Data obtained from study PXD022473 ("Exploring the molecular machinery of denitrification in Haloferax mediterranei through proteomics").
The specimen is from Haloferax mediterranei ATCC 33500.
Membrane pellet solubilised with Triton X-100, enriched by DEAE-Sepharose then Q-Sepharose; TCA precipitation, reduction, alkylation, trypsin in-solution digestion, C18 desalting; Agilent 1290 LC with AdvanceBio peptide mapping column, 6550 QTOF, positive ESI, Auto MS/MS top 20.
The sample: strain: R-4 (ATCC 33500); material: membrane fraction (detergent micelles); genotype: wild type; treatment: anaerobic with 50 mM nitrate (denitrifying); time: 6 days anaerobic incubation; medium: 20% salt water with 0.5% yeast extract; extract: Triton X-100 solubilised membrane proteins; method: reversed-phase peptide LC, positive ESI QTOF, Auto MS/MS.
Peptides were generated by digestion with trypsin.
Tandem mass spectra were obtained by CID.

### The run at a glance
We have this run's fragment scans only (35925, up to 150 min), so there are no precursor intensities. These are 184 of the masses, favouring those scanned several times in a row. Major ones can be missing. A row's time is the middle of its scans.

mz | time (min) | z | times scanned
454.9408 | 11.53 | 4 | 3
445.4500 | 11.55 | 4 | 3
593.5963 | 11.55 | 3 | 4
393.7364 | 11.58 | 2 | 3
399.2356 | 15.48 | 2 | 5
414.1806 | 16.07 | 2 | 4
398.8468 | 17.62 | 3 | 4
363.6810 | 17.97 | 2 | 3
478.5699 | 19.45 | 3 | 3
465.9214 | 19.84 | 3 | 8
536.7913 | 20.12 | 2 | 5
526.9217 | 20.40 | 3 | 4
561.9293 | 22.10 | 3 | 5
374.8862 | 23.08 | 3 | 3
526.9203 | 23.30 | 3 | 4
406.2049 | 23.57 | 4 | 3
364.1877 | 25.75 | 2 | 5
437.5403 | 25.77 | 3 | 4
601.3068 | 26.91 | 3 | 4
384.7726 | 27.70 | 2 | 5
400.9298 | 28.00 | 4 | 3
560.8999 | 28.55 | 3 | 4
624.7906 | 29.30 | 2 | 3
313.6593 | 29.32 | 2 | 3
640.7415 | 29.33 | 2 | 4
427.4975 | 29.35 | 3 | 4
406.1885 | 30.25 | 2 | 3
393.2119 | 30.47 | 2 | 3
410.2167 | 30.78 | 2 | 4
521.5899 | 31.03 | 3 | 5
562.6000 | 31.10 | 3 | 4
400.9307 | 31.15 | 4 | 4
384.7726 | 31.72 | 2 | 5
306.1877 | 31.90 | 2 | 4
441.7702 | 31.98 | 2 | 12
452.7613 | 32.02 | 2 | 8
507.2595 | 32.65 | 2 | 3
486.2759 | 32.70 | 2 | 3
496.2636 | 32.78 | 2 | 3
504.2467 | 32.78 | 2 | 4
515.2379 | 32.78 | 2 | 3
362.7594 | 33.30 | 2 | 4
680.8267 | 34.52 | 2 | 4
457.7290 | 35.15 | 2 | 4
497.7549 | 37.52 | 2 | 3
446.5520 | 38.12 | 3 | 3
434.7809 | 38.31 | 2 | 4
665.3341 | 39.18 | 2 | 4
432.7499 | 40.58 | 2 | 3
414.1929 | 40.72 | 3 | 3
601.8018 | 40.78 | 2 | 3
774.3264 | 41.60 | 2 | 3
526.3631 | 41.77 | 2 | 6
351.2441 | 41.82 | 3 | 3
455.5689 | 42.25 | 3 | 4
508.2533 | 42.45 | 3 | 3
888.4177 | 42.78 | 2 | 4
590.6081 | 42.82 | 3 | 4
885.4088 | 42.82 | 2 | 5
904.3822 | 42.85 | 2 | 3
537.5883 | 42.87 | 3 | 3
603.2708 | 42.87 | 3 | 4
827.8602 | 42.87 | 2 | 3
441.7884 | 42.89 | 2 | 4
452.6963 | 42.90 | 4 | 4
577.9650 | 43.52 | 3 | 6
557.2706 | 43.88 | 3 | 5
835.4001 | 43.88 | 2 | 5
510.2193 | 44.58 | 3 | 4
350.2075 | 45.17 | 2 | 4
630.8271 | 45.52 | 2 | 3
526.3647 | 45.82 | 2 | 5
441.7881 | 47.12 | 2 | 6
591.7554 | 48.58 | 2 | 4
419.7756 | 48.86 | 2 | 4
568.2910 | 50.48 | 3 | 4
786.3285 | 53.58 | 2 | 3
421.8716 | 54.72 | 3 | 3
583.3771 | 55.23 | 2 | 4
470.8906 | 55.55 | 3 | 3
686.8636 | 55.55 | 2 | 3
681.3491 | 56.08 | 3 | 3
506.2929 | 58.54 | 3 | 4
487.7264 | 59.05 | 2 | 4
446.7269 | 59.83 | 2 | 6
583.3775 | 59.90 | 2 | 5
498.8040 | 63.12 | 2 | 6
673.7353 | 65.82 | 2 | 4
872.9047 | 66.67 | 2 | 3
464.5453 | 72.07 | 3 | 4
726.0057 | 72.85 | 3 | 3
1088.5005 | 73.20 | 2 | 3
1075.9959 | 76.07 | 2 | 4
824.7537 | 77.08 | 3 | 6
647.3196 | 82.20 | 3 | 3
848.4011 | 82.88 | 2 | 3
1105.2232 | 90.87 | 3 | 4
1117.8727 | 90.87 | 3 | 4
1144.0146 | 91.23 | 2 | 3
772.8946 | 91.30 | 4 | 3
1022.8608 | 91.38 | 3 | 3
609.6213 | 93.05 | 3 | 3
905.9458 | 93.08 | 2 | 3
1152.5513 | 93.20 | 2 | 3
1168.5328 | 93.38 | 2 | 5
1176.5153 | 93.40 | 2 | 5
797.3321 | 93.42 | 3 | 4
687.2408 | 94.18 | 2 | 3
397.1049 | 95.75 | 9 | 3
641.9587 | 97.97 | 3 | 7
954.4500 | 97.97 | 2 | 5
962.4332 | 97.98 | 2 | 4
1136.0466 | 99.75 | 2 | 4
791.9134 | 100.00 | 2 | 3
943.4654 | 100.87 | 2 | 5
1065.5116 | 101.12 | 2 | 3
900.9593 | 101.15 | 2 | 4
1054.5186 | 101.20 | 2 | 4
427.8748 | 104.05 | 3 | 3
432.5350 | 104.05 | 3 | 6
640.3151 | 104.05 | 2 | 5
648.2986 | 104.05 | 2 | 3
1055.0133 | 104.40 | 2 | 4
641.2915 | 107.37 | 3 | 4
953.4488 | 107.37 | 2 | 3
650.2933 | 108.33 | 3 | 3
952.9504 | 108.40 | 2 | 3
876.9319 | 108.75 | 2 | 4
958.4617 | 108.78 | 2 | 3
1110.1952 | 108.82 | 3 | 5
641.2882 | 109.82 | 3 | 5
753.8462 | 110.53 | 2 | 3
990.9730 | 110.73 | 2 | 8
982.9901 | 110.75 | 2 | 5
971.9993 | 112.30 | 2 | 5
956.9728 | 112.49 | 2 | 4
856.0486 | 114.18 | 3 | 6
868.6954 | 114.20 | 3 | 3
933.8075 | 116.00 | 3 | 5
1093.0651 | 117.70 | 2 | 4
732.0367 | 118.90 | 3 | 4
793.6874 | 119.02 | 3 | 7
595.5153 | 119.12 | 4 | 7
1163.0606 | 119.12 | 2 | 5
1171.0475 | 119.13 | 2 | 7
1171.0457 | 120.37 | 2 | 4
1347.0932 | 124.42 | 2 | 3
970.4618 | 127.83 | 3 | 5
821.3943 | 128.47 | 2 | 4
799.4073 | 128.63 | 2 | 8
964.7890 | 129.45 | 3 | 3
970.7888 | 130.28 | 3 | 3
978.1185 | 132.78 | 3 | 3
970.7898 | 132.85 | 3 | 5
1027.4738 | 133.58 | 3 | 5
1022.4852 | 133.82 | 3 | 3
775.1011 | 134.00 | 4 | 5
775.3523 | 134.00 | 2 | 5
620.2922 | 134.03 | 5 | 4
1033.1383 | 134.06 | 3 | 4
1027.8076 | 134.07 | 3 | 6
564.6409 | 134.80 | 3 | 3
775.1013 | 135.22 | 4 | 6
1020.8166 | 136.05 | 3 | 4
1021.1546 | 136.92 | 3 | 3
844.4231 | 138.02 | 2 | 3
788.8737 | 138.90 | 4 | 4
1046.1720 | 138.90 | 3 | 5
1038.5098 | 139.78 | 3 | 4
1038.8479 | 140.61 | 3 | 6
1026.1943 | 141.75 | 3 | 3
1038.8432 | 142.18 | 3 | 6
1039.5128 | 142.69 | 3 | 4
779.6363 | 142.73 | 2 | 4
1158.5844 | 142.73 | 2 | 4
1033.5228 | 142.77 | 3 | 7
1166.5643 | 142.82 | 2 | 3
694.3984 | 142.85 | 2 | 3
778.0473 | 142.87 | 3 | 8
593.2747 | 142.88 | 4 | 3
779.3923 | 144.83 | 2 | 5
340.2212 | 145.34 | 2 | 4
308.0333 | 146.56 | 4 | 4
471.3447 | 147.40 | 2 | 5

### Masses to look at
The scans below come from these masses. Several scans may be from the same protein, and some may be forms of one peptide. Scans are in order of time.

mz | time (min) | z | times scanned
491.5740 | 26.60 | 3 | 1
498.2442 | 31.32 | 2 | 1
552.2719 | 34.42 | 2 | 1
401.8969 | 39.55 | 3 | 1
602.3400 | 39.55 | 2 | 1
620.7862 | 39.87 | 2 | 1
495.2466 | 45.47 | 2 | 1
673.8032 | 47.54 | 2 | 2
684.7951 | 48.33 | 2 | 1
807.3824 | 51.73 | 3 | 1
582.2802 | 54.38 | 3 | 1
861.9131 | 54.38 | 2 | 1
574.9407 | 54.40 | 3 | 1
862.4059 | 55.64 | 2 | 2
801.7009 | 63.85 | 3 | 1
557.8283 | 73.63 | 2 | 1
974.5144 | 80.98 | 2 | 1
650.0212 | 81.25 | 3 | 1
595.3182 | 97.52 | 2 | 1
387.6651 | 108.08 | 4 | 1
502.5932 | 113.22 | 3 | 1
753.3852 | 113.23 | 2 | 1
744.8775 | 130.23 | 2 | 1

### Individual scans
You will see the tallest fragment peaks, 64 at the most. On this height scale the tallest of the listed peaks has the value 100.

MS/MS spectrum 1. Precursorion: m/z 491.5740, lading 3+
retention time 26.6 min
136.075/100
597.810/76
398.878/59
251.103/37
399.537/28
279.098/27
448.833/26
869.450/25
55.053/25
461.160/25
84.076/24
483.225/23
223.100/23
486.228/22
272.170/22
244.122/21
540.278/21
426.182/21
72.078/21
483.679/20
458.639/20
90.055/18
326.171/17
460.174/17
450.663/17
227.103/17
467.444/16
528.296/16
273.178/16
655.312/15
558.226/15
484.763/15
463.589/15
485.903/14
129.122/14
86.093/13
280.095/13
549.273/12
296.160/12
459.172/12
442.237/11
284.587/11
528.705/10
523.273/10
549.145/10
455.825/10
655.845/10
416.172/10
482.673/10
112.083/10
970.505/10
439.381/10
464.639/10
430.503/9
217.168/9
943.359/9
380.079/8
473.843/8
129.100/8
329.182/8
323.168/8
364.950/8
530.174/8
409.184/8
Leading candidate: YDPEVPDKQEPR (confidence 0.99)
From: Succinate dehydrogenase (sdhB, I3R8D6)
Fragment matches: {"y2": 272.170, "y5^2": 329.182, "y7": 869.450, "y8^2": 484.763, "y9^2": 549.273, "y10^2": 597.810, "y10^3": 398.878, "y11^2": 655.312, "b2": 279.098, "y9-H2O^2": 540.278, "a2": 251.103, "prec-NH3^3": 485.903, "internal PEV": 326.171, "imm. V": 72.078, "imm. Y": 136.075}

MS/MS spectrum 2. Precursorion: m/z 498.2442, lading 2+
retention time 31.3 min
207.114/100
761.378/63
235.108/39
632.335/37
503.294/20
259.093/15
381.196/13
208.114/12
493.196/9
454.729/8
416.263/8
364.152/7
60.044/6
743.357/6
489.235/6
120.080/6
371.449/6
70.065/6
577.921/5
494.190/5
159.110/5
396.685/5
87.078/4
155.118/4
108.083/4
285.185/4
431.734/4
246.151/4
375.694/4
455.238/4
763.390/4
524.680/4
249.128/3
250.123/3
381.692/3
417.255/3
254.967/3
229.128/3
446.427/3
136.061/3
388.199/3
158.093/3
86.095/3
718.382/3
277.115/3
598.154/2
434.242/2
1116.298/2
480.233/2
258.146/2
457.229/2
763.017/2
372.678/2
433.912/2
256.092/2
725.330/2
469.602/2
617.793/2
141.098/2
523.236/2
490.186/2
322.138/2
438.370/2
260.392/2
Leading candidate: SFEESGLAR (confidence 0.99)
From: Heat-shock protein Hsp20 (hsp20, I3R1P1)
Fragment matches: {"y4": 416.263, "y5": 503.294, "y6": 632.335, "y7": 761.378, "y7^2": 381.196, "y8^2": 454.729, "b2": 235.108, "b3": 364.152, "b4": 493.196, "y1-NH3": 158.093, "y2-NH3": 229.128, "y7-NH3^2": 372.678, "a1": 60.044, "a2": 207.114, "prec-H2O^2": 489.235, "internal SGL": 258.146, "internal EE": 259.093, "imm. L/I": 86.095, "imm. F": 120.080}

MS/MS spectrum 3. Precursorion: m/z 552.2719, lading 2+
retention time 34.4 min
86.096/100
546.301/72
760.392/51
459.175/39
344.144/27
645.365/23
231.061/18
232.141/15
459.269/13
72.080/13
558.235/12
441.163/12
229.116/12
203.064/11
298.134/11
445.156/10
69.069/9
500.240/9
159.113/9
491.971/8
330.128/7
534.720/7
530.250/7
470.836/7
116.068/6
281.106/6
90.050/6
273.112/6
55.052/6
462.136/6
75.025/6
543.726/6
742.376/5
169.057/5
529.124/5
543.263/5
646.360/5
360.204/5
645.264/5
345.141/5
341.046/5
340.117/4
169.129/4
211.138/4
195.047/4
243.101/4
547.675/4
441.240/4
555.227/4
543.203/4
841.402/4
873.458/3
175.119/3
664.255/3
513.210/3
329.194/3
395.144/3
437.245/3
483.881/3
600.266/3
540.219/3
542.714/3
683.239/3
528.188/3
Leading candidate: DDLDVSVQGR (confidence 0.99)
From: Heat-shock protein Hsp20 (hsp20, I3R1P1)
Fragment matches: {"y1": 175.119, "y2": 232.141, "y3": 360.204, "y4": 459.269, "y5": 546.301, "y6": 645.365, "y7": 760.392, "y8^2": 437.245, "b2": 231.061, "b3": 344.144, "b4": 459.175, "b5": 558.235, "b6": 645.264, "y7-H2O": 742.376, "b4-H2O": 441.163, "a2": 203.064, "a5": 530.250, "prec-H2O^2": 543.263, "internal DL": 229.116, "imm. V": 72.080, "imm. L/I": 86.096}

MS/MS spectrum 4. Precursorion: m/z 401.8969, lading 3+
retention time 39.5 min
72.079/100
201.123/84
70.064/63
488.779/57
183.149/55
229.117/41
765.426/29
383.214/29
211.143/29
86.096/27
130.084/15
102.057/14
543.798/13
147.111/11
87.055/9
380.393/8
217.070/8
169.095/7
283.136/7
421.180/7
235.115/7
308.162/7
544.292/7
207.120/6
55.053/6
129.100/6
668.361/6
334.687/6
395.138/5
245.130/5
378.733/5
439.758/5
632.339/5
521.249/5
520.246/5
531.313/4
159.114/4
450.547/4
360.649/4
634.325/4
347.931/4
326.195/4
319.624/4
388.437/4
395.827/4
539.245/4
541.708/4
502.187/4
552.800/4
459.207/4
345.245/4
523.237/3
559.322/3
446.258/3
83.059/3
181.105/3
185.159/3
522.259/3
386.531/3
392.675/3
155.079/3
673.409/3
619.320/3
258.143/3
Leading candidate: VEPLPHADVVK (confidence 0.99)
From: Succinate dehydrogenase (sdhB, I3R8D6)
Fragment matches: {"y1": 147.111, "y3": 345.245, "y5": 531.313, "y6": 668.361, "y6^2": 334.687, "y7": 765.426, "y7^2": 383.214, "y8^2": 439.758, "y10^2": 552.800, "b2": 229.117, "y1-H2O": 129.100, "y1-NH3": 130.084, "y10-H2O^2": 543.798, "y10-NH3^2": 544.292, "b3-H2O": 308.162, "a2": 201.123, "internal PL-CO": 183.149, "internal PL": 211.143, "internal PH": 235.115, "internal PHAD": 421.180, "internal PHADV": 520.246, "internal PHADVV": 619.320, "imm. P": 70.064, "imm. V": 72.079, "imm. L/I": 86.096}

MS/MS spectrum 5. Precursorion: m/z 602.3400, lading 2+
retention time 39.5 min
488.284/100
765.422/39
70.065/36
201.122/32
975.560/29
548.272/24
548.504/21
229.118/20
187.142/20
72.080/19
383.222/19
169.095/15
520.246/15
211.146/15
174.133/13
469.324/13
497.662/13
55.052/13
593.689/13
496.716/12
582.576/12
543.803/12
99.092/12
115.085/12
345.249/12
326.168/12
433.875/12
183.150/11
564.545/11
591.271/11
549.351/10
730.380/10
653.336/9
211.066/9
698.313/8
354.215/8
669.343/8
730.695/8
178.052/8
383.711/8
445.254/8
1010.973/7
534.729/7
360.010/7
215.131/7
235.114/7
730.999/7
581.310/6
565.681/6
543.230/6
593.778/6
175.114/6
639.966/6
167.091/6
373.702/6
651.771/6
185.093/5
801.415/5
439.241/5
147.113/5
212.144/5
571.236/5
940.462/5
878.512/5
Same neutral mass as scan 4, at another charge and at about the same time. The peaks in common include that scan's b2, y1, y3 and y7.
Leading candidate: VEPLPHADVVK (confidence 0.98)
From: Succinate dehydrogenase (sdhB, I3R8D6)
Fragment matches: {"y1": 147.113, "y3": 345.249, "y7": 765.422, "y8": 878.512, "y9": 975.560, "y9^2": 488.284, "b2": 229.118, "b3": 326.168, "y10-H2O^2": 543.803, "a2": 201.122, "internal PLPH": 445.254, "imm. P": 70.065, "imm. V": 72.080}

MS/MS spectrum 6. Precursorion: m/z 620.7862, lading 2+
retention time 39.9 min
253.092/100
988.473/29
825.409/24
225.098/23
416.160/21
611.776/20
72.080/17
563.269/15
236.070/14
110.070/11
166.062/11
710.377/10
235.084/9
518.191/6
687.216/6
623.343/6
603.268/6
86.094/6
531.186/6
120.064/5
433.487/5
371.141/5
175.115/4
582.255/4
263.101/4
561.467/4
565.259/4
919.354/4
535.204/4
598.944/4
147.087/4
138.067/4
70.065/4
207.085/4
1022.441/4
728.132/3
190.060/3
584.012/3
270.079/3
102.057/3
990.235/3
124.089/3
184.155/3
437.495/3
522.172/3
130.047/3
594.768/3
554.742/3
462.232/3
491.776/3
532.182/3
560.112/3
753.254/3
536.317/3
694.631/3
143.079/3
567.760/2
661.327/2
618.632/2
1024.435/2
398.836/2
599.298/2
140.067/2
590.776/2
Leading candidate: DHYDSSLTFR (confidence 0.99)
From: Succinate dehydrogenase (sdhB, I3R8D6)
Fragment matches: {"y4": 536.317, "y5": 623.343, "y6": 710.377, "y7": 825.409, "y8": 988.473, "y9^2": 563.269, "b2": 253.092, "b3": 416.160, "b4": 531.186, "b2-H2O": 235.084, "a2": 225.098, "prec-H2O^2": 611.776, "imm. L/I": 86.094, "imm. H": 110.070}

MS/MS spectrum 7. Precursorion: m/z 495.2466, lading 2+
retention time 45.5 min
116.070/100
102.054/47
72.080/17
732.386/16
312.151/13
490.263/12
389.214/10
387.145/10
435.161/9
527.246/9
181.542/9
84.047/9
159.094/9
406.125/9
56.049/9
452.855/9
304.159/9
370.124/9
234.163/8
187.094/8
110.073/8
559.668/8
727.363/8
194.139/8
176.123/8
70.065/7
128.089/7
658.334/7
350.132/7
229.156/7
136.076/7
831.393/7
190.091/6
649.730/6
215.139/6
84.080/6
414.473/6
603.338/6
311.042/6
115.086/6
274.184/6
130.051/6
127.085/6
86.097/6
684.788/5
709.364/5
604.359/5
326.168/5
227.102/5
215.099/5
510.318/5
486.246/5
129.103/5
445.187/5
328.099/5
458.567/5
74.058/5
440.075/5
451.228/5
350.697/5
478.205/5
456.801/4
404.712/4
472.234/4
Leading candidate: TQLSDLSEP (confidence 0.55)
From: Succinate dehydrogenase (sdhB, I3R8D6), if the peptide is right
Fragment matches: {"y1": 116.070, "b6": 658.334, "y2-H2O": 227.102, "b3-NH3": 326.168, "b5-H2O": 527.246, "b7-H2O": 727.363, "prec-H2O^2": 486.246, "imm. P": 70.065, "imm. L/I": 86.097, "imm. E": 102.054}

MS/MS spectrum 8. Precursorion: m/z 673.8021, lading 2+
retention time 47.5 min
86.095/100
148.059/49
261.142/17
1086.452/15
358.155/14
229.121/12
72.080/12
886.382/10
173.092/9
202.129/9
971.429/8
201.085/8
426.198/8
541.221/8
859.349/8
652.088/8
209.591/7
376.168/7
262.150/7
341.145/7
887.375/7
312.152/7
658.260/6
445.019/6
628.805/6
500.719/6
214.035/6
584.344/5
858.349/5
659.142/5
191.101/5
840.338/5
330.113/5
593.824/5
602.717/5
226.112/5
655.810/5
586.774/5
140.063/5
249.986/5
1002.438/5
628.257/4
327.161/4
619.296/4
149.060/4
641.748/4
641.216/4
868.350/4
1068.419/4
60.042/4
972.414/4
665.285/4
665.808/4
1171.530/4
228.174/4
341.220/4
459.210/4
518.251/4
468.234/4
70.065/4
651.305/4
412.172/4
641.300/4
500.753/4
Leading candidate: AEPGADSTEIDIE (confidence 0.99)
From: Heat-shock protein Hsp20 (hsp20, I3R1P1)
Fragment matches: {"y1": 148.059, "y2": 261.142, "y3": 376.168, "b2": 201.085, "b5": 426.198, "b6": 541.221, "b7": 628.257, "b9": 858.349, "b10": 971.429, "b11": 1086.452, "y3-H2O": 358.155, "b9-H2O": 840.338, "a2": 173.092, "prec-NH3^2": 665.285, "internal PGAD": 341.145, "imm. P": 70.065, "imm. L/I": 86.095}

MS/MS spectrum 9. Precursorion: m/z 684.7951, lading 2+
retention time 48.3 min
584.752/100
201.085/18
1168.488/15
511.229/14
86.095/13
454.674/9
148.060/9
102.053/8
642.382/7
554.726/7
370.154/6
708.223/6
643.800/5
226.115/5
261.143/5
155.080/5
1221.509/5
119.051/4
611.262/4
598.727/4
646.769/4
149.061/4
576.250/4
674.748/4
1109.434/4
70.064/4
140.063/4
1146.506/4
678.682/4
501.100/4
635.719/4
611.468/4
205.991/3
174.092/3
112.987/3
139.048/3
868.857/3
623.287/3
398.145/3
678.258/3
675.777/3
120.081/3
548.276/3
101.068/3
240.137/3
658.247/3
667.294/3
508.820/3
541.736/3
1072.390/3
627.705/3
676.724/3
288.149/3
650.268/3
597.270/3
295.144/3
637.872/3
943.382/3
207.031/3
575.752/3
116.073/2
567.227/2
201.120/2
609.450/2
Leading candidate: AEPGADSTEIDIE plus a sodium ion in place of a proton (+21.982 Da), site not determined (confidence 0.40)
From: Heat-shock protein Hsp20 (hsp20, I3R1P1), if the peptide is right
Fragment matches: {"y1": 148.060, "y2": 261.143, "y3": 398.145, "y4": 511.229, "y8": 943.382, "y11": 1168.488, "b2": 201.085, "b12": 1221.509, "prec-H2O^2": 675.777, "internal PGA": 226.115, "imm. P": 70.064, "imm. L/I": 86.095, "imm. E": 102.053}

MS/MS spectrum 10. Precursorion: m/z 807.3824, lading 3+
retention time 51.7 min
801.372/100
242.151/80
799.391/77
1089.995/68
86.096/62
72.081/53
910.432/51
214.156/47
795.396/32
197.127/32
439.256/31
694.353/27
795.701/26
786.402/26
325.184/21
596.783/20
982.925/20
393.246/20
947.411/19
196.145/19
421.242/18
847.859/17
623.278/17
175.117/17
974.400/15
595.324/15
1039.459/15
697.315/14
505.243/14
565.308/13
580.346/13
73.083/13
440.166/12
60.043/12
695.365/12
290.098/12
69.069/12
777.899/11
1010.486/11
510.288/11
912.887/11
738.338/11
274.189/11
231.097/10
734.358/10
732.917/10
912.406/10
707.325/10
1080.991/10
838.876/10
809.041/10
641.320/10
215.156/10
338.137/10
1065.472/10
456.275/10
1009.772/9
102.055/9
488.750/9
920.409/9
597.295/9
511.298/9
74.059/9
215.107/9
Leading candidate: QLTIAAEHEESSDVDTEQYVR (confidence 0.99)
From: Heat-shock protein Hsp20 (hsp20, I3R1P1)
Fragment matches: {"y1": 175.117, "y2": 274.189, "y4": 565.308, "y5": 694.353, "y6": 795.396, "y7": 910.432, "y8^2": 505.243, "y16^2": 947.411, "y17^2": 982.925, "y18^2": 1039.459, "y19^2": 1089.995, "b2": 242.151, "b4": 456.275, "y17-NH3^2": 974.400, "y19-H2O^2": 1080.991, "b3-H2O": 325.184, "b4-NH3": 439.256, "b5-NH3": 510.288, "b6-H2O": 580.346, "b9-NH3^2": 488.750, "b11-NH3^2": 596.783, "b13-H2O^2": 697.315, "b19-NH3^2": 1065.472, "a2": 214.156, "prec-H2O^3": 801.372, "internal TE": 231.097, "internal SSD": 290.098, "imm. S": 60.043, "imm. V": 72.081, "imm. T": 74.059, "imm. L/I": 86.096, "imm. E": 102.055}

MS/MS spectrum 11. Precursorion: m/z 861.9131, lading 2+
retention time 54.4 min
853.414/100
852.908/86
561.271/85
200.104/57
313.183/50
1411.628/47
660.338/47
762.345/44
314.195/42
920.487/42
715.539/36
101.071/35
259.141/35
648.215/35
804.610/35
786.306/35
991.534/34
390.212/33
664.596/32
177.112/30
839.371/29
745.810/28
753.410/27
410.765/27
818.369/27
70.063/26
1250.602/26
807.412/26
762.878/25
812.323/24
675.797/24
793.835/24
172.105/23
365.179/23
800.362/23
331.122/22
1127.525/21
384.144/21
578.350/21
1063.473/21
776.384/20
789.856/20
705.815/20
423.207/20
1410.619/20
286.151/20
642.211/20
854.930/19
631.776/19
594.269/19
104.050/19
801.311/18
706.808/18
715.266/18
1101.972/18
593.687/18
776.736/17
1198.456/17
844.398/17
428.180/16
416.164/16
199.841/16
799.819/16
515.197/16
Leading candidate: QAIC(cam)GSDALFVNGSQR (confidence 0.99)
From: Succinate dehydrogenase (sdhB, I3R8D6)
Fragment matches: {"y3": 390.212, "y5": 561.271, "y6": 660.338, "y7": 807.412, "y8": 920.487, "y9": 991.534, "y12": 1250.602, "y13": 1410.619, "y13^2": 705.815, "b2": 200.104, "b3": 313.183, "b10": 1063.473, "y2-NH3": 286.151, "b7-NH3": 715.266, "b8-NH3": 786.306, "a1": 101.071, "a2": 172.105, "prec-H2O^2": 852.908, "prec-NH3^2": 853.414, "internal GSDA": 331.122}

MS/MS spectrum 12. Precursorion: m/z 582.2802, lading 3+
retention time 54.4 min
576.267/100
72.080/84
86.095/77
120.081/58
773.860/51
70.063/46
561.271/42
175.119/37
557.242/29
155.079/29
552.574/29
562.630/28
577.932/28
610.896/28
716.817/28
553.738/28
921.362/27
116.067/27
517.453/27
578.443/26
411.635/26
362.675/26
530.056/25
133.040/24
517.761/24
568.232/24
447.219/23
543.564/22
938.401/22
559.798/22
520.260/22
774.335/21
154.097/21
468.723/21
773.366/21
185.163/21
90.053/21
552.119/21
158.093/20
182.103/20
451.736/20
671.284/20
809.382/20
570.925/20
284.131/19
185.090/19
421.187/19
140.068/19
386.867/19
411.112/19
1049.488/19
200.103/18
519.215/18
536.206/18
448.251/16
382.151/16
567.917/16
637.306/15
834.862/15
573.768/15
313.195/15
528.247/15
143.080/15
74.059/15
Leading candidate: no reliable match

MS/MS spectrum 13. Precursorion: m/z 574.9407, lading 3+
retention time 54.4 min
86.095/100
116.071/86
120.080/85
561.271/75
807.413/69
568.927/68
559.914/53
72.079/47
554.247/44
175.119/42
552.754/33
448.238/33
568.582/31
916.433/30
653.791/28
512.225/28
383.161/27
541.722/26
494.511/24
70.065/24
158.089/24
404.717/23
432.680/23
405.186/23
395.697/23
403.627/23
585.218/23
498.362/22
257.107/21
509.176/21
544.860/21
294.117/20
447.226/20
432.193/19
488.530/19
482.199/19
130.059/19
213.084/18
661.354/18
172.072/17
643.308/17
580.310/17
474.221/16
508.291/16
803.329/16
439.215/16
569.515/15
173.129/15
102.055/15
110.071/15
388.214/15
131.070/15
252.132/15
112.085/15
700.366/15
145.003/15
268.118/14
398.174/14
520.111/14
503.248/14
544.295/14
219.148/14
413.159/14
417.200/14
Leading candidate: QAIC(cam)GSDALFVNGSQR (confidence 0.85)
From: Succinate dehydrogenase (sdhB, I3R8D6)
Fragment matches: {"y1": 175.119, "y4": 447.226, "y5": 561.271, "y7": 807.413, "b8": 803.329, "b9": 916.433, "y6-NH3": 643.308, "y7-NH3^2": 395.697, "b5-H2O": 512.225, "imm. V": 72.079, "imm. L/I": 86.095, "imm. R-NH3": 112.085, "imm. F": 120.080}

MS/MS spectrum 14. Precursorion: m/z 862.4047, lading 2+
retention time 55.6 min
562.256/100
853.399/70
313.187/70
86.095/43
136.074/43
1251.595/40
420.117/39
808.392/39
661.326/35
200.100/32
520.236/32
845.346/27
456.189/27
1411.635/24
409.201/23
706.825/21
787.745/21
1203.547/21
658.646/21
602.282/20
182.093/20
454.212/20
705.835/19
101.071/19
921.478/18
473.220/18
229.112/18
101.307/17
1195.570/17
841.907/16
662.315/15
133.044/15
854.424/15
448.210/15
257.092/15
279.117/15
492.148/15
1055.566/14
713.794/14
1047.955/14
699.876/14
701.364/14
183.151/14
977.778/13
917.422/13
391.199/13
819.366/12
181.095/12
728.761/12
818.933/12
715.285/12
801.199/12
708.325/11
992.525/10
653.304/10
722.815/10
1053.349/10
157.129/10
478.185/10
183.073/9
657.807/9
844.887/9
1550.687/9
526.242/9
Relative to scan 11, the neutral mass is about 0.98 Da heavier. The peaks in common include that scan's b2 and b3. Shifted by that mass: that scan's y3 to 391.199, y5 to 562.256, y6 to 661.326, y7 to 808.392, y8 to 921.478.
Leading candidate: QAIC(cam)GSDALFVNGSQ(deam)R (confidence 0.85) or QAIC(cam)GSDALFVN(deam)GSQR (confidence 0.10)
Positional isomers that this scan does not fully resolve.
From: Succinate dehydrogenase (sdhB, I3R8D6)
Fragment matches (top candidate): {"y3": 391.199, "y4": 448.210, "y5": 562.256, "y6": 661.326, "y7": 808.392, "y8": 921.478, "y9": 992.525, "y12": 1251.595, "y13": 1411.635, "b2": 200.100, "b3": 313.187, "b4": 473.220, "b2-H2O": 182.093, "b2-NH3": 183.073, "b4-NH3": 456.189, "b7-NH3": 715.285, "a1": 101.071, "prec-H2O^2": 853.399, "internal C(cam)GSD": 420.117, "imm. L/I": 86.095, "imm. C(cam)": 133.044}

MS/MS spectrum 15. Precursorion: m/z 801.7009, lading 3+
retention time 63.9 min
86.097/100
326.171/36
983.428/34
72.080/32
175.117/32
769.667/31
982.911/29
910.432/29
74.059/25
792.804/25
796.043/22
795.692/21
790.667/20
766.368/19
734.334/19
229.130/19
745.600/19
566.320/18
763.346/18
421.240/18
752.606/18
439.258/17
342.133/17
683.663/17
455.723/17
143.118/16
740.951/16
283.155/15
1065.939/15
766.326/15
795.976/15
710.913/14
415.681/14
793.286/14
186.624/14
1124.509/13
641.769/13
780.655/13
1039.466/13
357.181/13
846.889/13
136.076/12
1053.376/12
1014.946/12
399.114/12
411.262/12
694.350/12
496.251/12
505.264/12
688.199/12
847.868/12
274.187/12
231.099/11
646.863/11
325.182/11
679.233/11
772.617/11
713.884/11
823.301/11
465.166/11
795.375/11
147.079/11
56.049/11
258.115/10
Relative to scan 10, the neutral mass is about 17.04 Da lighter. The peaks in common include scan 10's y1, y2, y5, y7, y17^2 and y18^2.
Leading candidate: (pyro)-QLTIAAEHEESSDVDTEQYVR (confidence 0.90)
From: Heat-shock protein Hsp20 (hsp20, I3R1P1)
Fragment matches: {"y1": 175.117, "y2": 274.187, "y4^2": 283.155, "y5": 694.350, "y7": 910.432, "y7^2": 455.723, "y9": 1124.509, "y17^2": 982.911, "y18^2": 1039.466, "b3": 326.171, "b4": 439.258, "y8-H2O^2": 496.251, "b4-H2O": 421.240, "a4": 411.262, "prec-H2O^3": 795.692, "prec-NH3^3": 796.043, "imm. V": 72.080, "imm. T": 74.059, "imm. L/I": 86.097, "imm. Y": 136.076}

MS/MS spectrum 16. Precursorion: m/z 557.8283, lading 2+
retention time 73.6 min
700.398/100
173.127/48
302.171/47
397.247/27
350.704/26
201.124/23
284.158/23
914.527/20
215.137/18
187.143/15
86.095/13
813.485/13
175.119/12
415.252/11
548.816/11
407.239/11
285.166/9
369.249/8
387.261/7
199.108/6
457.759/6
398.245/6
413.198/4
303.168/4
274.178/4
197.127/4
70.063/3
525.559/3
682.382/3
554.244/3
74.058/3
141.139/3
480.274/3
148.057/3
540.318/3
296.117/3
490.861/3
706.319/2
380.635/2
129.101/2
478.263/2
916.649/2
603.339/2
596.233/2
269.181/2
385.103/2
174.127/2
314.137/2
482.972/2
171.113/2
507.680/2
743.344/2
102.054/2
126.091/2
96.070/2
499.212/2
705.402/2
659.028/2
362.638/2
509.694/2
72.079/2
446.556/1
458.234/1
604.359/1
Leading candidate: SLTLPTDVLR (confidence 0.99)
From: Heat-shock protein Hsp20 (hsp20, I3R1P1)
Fragment matches: {"y1": 175.119, "y5": 603.339, "y6": 700.398, "y6^2": 350.704, "y7": 813.485, "y7^2": 407.239, "y8": 914.527, "b2": 201.124, "b3": 302.171, "b4": 415.252, "y6-H2O": 682.382, "y7-H2O^2": 398.245, "b3-H2O": 284.158, "b4-H2O": 397.247, "a2": 173.127, "a3": 274.178, "a4": 387.261, "prec-H2O^2": 548.816, "internal PT-CO": 171.113, "internal LT-CO": 187.143, "internal LT-H2O": 197.127, "internal PT": 199.108, "internal LT": 215.137, "imm. P": 70.063, "imm. V": 72.079, "imm. L/I": 86.095}

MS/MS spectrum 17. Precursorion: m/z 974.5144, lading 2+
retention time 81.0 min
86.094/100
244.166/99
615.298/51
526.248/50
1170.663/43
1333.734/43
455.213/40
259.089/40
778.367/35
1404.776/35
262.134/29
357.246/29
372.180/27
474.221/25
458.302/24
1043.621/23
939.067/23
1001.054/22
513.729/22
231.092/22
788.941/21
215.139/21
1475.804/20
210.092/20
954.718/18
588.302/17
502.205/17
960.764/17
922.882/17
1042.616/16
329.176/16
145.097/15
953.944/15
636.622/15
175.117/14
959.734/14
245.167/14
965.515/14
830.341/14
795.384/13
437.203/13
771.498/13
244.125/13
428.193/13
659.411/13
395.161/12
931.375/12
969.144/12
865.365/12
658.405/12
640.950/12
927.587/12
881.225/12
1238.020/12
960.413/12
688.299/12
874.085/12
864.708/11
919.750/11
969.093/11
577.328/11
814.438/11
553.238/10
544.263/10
Leading candidate: EEITAAYQN(deam)GVLTVTLPK (confidence 0.99)
From: Heat-shock protein Hsp20 (hsp20, I3R1P1)
Fragment matches: {"y2": 244.166, "y3": 357.246, "y4": 458.302, "y6": 658.405, "y7": 771.498, "y9": 927.587, "y10": 1042.616, "y11": 1170.663, "y12": 1333.734, "y13": 1404.776, "y14": 1475.804, "y15^2": 788.941, "b2": 259.089, "b3": 372.180, "b5": 544.263, "b6": 615.298, "b7": 778.367, "y11-NH3^2": 577.328, "b4-H2O": 455.213, "b5-H2O": 526.248, "prec-H2O^2": 965.515, "internal IT": 215.139, "imm. L/I": 86.094}

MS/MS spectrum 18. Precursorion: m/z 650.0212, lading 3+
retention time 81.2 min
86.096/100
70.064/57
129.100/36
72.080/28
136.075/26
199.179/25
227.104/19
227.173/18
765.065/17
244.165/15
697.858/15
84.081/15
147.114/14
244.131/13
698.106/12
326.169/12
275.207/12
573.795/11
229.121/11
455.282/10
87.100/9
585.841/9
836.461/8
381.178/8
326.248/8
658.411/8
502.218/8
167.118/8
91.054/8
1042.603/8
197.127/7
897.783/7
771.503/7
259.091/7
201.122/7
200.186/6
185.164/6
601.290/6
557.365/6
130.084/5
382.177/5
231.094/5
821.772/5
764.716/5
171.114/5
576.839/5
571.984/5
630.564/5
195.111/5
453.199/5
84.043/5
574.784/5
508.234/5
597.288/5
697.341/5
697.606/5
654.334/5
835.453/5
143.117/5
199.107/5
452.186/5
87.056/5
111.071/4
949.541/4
Leading candidate: EEITAAYQN(deam)GVLTVTLPK (confidence 0.40) or EEITAAYQNGVLTVTLPK via the M+1 peak (confidence 0.30)
Deamidation and a 13C precursor both add about 1 Da.
From: Heat-shock protein Hsp20 (hsp20, I3R1P1), if the peptide is right
Fragment matches (top candidate): {"y1": 147.114, "y2": 244.165, "y5": 557.365, "y6": 658.411, "y7": 771.503, "y10": 1042.603, "y11^2": 585.841, "b2": 259.091, "y11-H2O^2": 576.839, "y16-H2O^2": 836.461, "b6-H2O": 597.288, "a2": 231.094, "internal TV": 201.122, "internal TAA": 244.131, "imm. P": 70.064, "imm. V": 72.080, "imm. E-H2O": 84.043, "imm. K-NH3": 84.081, "imm. L/I": 86.096, "imm. Y": 136.075, "imm. L/I M+1": 87.100}

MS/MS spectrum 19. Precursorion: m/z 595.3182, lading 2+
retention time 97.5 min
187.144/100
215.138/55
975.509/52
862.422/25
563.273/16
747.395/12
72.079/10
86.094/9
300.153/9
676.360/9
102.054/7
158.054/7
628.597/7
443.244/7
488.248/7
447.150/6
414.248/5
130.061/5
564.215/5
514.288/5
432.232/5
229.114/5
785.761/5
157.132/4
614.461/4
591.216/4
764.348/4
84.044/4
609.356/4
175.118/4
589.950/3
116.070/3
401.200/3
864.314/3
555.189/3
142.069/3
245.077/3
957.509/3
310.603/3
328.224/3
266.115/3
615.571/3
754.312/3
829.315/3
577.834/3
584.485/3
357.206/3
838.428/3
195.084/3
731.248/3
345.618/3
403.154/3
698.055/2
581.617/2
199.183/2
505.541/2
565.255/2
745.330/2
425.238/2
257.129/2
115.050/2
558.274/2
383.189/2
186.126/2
Leading candidate: TILDALMWAR (confidence 0.90)
From: Succinate dehydrogenase (sdhB, I3R8D6)
Fragment matches: {"y1": 175.118, "y3": 432.232, "y4": 563.273, "y5": 676.360, "y6": 747.395, "y7": 862.422, "y8": 975.509, "b2": 215.138, "b3": 328.224, "b4": 443.244, "b5": 514.288, "y8-H2O": 957.509, "b4-H2O": 425.238, "b6-H2O": 609.356, "a2": 187.144, "internal LDA": 300.153, "imm. L/I": 86.094}

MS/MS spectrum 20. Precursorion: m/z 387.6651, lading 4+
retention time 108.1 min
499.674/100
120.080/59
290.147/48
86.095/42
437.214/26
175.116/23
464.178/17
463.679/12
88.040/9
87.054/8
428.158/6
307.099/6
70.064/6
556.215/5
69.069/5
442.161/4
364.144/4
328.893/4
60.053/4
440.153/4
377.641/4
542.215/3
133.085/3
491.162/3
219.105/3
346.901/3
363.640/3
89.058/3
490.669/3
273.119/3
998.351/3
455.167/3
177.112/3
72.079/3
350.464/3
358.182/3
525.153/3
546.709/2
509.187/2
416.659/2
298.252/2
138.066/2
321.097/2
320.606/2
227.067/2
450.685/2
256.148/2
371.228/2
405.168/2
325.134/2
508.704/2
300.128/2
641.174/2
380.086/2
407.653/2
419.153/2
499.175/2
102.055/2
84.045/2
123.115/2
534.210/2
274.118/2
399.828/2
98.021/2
Leading candidate: NPFDEIEDLFDR + a calcium ion in place of two protons (+37.947 Da) (site open) (confidence 0.40)
From: Heat-shock protein Hsp20 (hsp20, I3R1P1), if the peptide is right
Fragment matches: {"y1": 175.116, "y2": 290.147, "y3": 437.214, "b8": 998.351, "y2-NH3": 273.119, "a1": 87.054, "internal D(ca)EIE": 525.153, "imm. P": 70.064, "imm. E-H2O": 84.045, "imm. L/I": 86.095, "imm. D": 88.040, "imm. E": 102.055, "imm. F": 120.080}

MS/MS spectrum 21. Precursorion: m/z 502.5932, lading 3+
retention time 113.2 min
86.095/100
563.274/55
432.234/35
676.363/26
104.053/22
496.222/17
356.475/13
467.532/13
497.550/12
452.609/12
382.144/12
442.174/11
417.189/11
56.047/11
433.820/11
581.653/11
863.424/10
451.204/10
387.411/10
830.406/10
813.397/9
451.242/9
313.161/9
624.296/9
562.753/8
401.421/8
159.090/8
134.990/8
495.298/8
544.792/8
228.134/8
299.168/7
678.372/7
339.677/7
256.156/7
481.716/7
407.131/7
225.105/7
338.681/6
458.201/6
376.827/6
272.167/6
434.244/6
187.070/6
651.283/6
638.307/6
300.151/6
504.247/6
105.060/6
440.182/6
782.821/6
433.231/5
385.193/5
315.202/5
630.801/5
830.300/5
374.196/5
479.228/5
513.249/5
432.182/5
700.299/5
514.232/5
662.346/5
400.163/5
Compared with scan 19, the neutral mass is about 316.14 Da heavier. Shared peaks include scan 19's y3, y4 and y5. Moved by the same mass: scan 19's b5 to 830.406 (b8 here).
Leading candidate: QGMTILDALMWAR (confidence 0.90)
From: Succinate dehydrogenase (sdhB, I3R8D6)
Fragment matches: {"y3": 432.234, "y4": 563.274, "y5": 676.363, "y5^2": 338.681, "y6^2": 374.196, "y9^2": 544.792, "b8": 830.406, "b4-H2O": 400.163, "b5-H2O": 513.249, "b5-NH3": 514.232, "b8-NH3": 813.397, "internal DA": 187.070, "internal LDA": 300.151, "imm. L/I": 86.095, "imm. M": 104.053, "imm. W": 159.090}

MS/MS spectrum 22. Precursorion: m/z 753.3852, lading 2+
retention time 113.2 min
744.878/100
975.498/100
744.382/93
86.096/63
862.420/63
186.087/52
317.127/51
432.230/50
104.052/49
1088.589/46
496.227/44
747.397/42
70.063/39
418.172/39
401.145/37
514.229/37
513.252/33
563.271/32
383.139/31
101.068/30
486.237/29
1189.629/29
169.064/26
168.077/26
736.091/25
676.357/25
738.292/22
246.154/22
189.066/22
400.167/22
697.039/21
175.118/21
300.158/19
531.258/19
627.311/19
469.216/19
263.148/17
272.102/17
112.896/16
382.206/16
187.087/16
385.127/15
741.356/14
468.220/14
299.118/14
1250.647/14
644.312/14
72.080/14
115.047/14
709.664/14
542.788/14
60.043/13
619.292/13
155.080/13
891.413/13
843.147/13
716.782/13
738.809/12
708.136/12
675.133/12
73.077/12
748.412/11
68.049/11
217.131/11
The same neutral mass as scan 21, in a different charge state and at about the same time. The peaks in common include that scan's y3, y4 and y5.
Leading candidate: QGMTILDALMWAR (confidence 0.99)
From: Succinate dehydrogenase (sdhB, I3R8D6)
Fragment matches: {"y1": 175.118, "y2": 246.154, "y3": 432.230, "y4": 563.271, "y5": 676.357, "y6": 747.397, "y7": 862.420, "y8": 975.498, "y9": 1088.589, "y10": 1189.629, "b2": 186.087, "b3": 317.127, "b4": 418.172, "b5": 531.258, "b2-H2O": 168.077, "b2-NH3": 169.064, "b3-H2O": 299.118, "b4-H2O": 400.167, "b4-NH3": 401.145, "b5-H2O": 513.252, "b5-NH3": 514.229, "b6-NH3": 627.311, "b7-H2O": 741.356, "prec-H2O^2": 744.382, "prec-NH3^2": 744.878, "imm. L/I": 86.096, "imm. M": 104.052}

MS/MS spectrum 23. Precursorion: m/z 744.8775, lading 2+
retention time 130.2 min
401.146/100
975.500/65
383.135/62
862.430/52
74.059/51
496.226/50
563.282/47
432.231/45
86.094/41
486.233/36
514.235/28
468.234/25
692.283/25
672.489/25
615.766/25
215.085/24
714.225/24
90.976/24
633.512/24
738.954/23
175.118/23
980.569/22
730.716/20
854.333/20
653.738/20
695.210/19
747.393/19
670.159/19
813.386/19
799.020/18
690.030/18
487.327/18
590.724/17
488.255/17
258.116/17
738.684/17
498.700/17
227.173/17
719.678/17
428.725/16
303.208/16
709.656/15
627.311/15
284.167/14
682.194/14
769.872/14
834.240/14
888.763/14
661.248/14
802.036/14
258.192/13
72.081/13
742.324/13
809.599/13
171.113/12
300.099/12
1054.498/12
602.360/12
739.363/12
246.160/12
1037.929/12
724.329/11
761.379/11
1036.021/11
Compared with scan 22, this peptide measures about 17.02 Da lighter. The peaks in common include that scan's y1, y2, y3, y4, y6, y7 and y8. Shifted by that mass: that scan's b4 to 401.146, b5 to 514.235.
Leading candidate: (pyro)-QGMTILDALMWAR (confidence 0.99)
From: Succinate dehydrogenase (sdhB, I3R8D6)
Fragment matches: {"y1": 175.118, "y2": 246.160, "y3": 432.231, "y4": 563.282, "y6": 747.393, "y7": 862.430, "y8": 975.500, "y8^2": 488.255, "b3": 300.099, "b4": 401.146, "b5": 514.235, "b6": 627.311, "b8": 813.386, "b4-H2O": 383.135, "b5-H2O": 496.226, "b7-H2O": 724.329, "a5": 486.233, "internal IL": 227.173, "imm. T": 74.059, "imm. L/I": 86.094}

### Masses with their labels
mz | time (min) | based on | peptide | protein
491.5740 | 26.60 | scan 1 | YDPEVPDKQEPR | sdhB
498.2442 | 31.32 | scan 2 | SFEESGLAR | hsp20
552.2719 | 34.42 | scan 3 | DDLDVSVQGR | hsp20
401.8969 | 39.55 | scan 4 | VEPLPHADVVK | sdhB
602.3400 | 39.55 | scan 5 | VEPLPHADVVK | sdhB
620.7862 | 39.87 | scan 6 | DHYDSSLTFR | sdhB
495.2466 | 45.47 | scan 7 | TQLSDLSEP (uncertain) | sdhB, if the peptide is right
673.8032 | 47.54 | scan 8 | AEPGADSTEIDIE | hsp20
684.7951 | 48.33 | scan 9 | AEPGADSTEIDIE with a sodium ion in place of a proton (+21.982 Da); the site is not settled (only a guess) | hsp20, if the peptide is right
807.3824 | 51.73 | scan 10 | QLTIAAEHEESSDVDTEQYVR | hsp20
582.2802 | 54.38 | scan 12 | not assigned | -
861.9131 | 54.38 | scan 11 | QAIC(cam)GSDALFVNGSQR | sdhB
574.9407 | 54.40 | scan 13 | QAIC(cam)GSDALFVNGSQR | sdhB
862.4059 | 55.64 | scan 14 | QAIC(cam)GSDALFVNGSQ(deam)R (site uncertain) | sdhB
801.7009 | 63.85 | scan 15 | (pyro)-QLTIAAEHEESSDVDTEQYVR | hsp20
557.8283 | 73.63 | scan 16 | SLTLPTDVLR | hsp20
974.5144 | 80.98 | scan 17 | EEITAAYQN(deam)GVLTVTLPK | hsp20
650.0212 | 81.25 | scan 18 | EEITAAYQN(deam)GVLTVTLPK (only a guess) | hsp20, if the peptide is right
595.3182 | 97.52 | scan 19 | TILDALMWAR | sdhB
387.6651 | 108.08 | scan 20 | NPFDEIEDLFDR with a calcium ion in place of two protons (+37.947 Da) (unlocalised) (only a guess) | hsp20, if the peptide is right
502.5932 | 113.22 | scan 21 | QGMTILDALMWAR | sdhB
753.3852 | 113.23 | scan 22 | QGMTILDALMWAR | sdhB
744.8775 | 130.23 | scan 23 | (pyro)-QGMTILDALMWAR | sdhB

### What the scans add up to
- Scans 1, 4, 5, 6, 11, 13, 14, 19, 21, 22 and 23: 6 peptides of Succinate dehydrogenase (sdhB, I3R8D6). These scans cover residues 62-73, 83-105, 110-125 and 141-151 of its 293 residues. Scan 7 may belong here too.
- Scans 2, 3, 8, 10, 15, 16 and 17: 6 peptides of Heat-shock protein Hsp20 (hsp20, I3R1P1). These scans cover residues 19-27, 54-84 and 95-135 of its 135 residues. Scans 9, 18 and 20 may belong here too.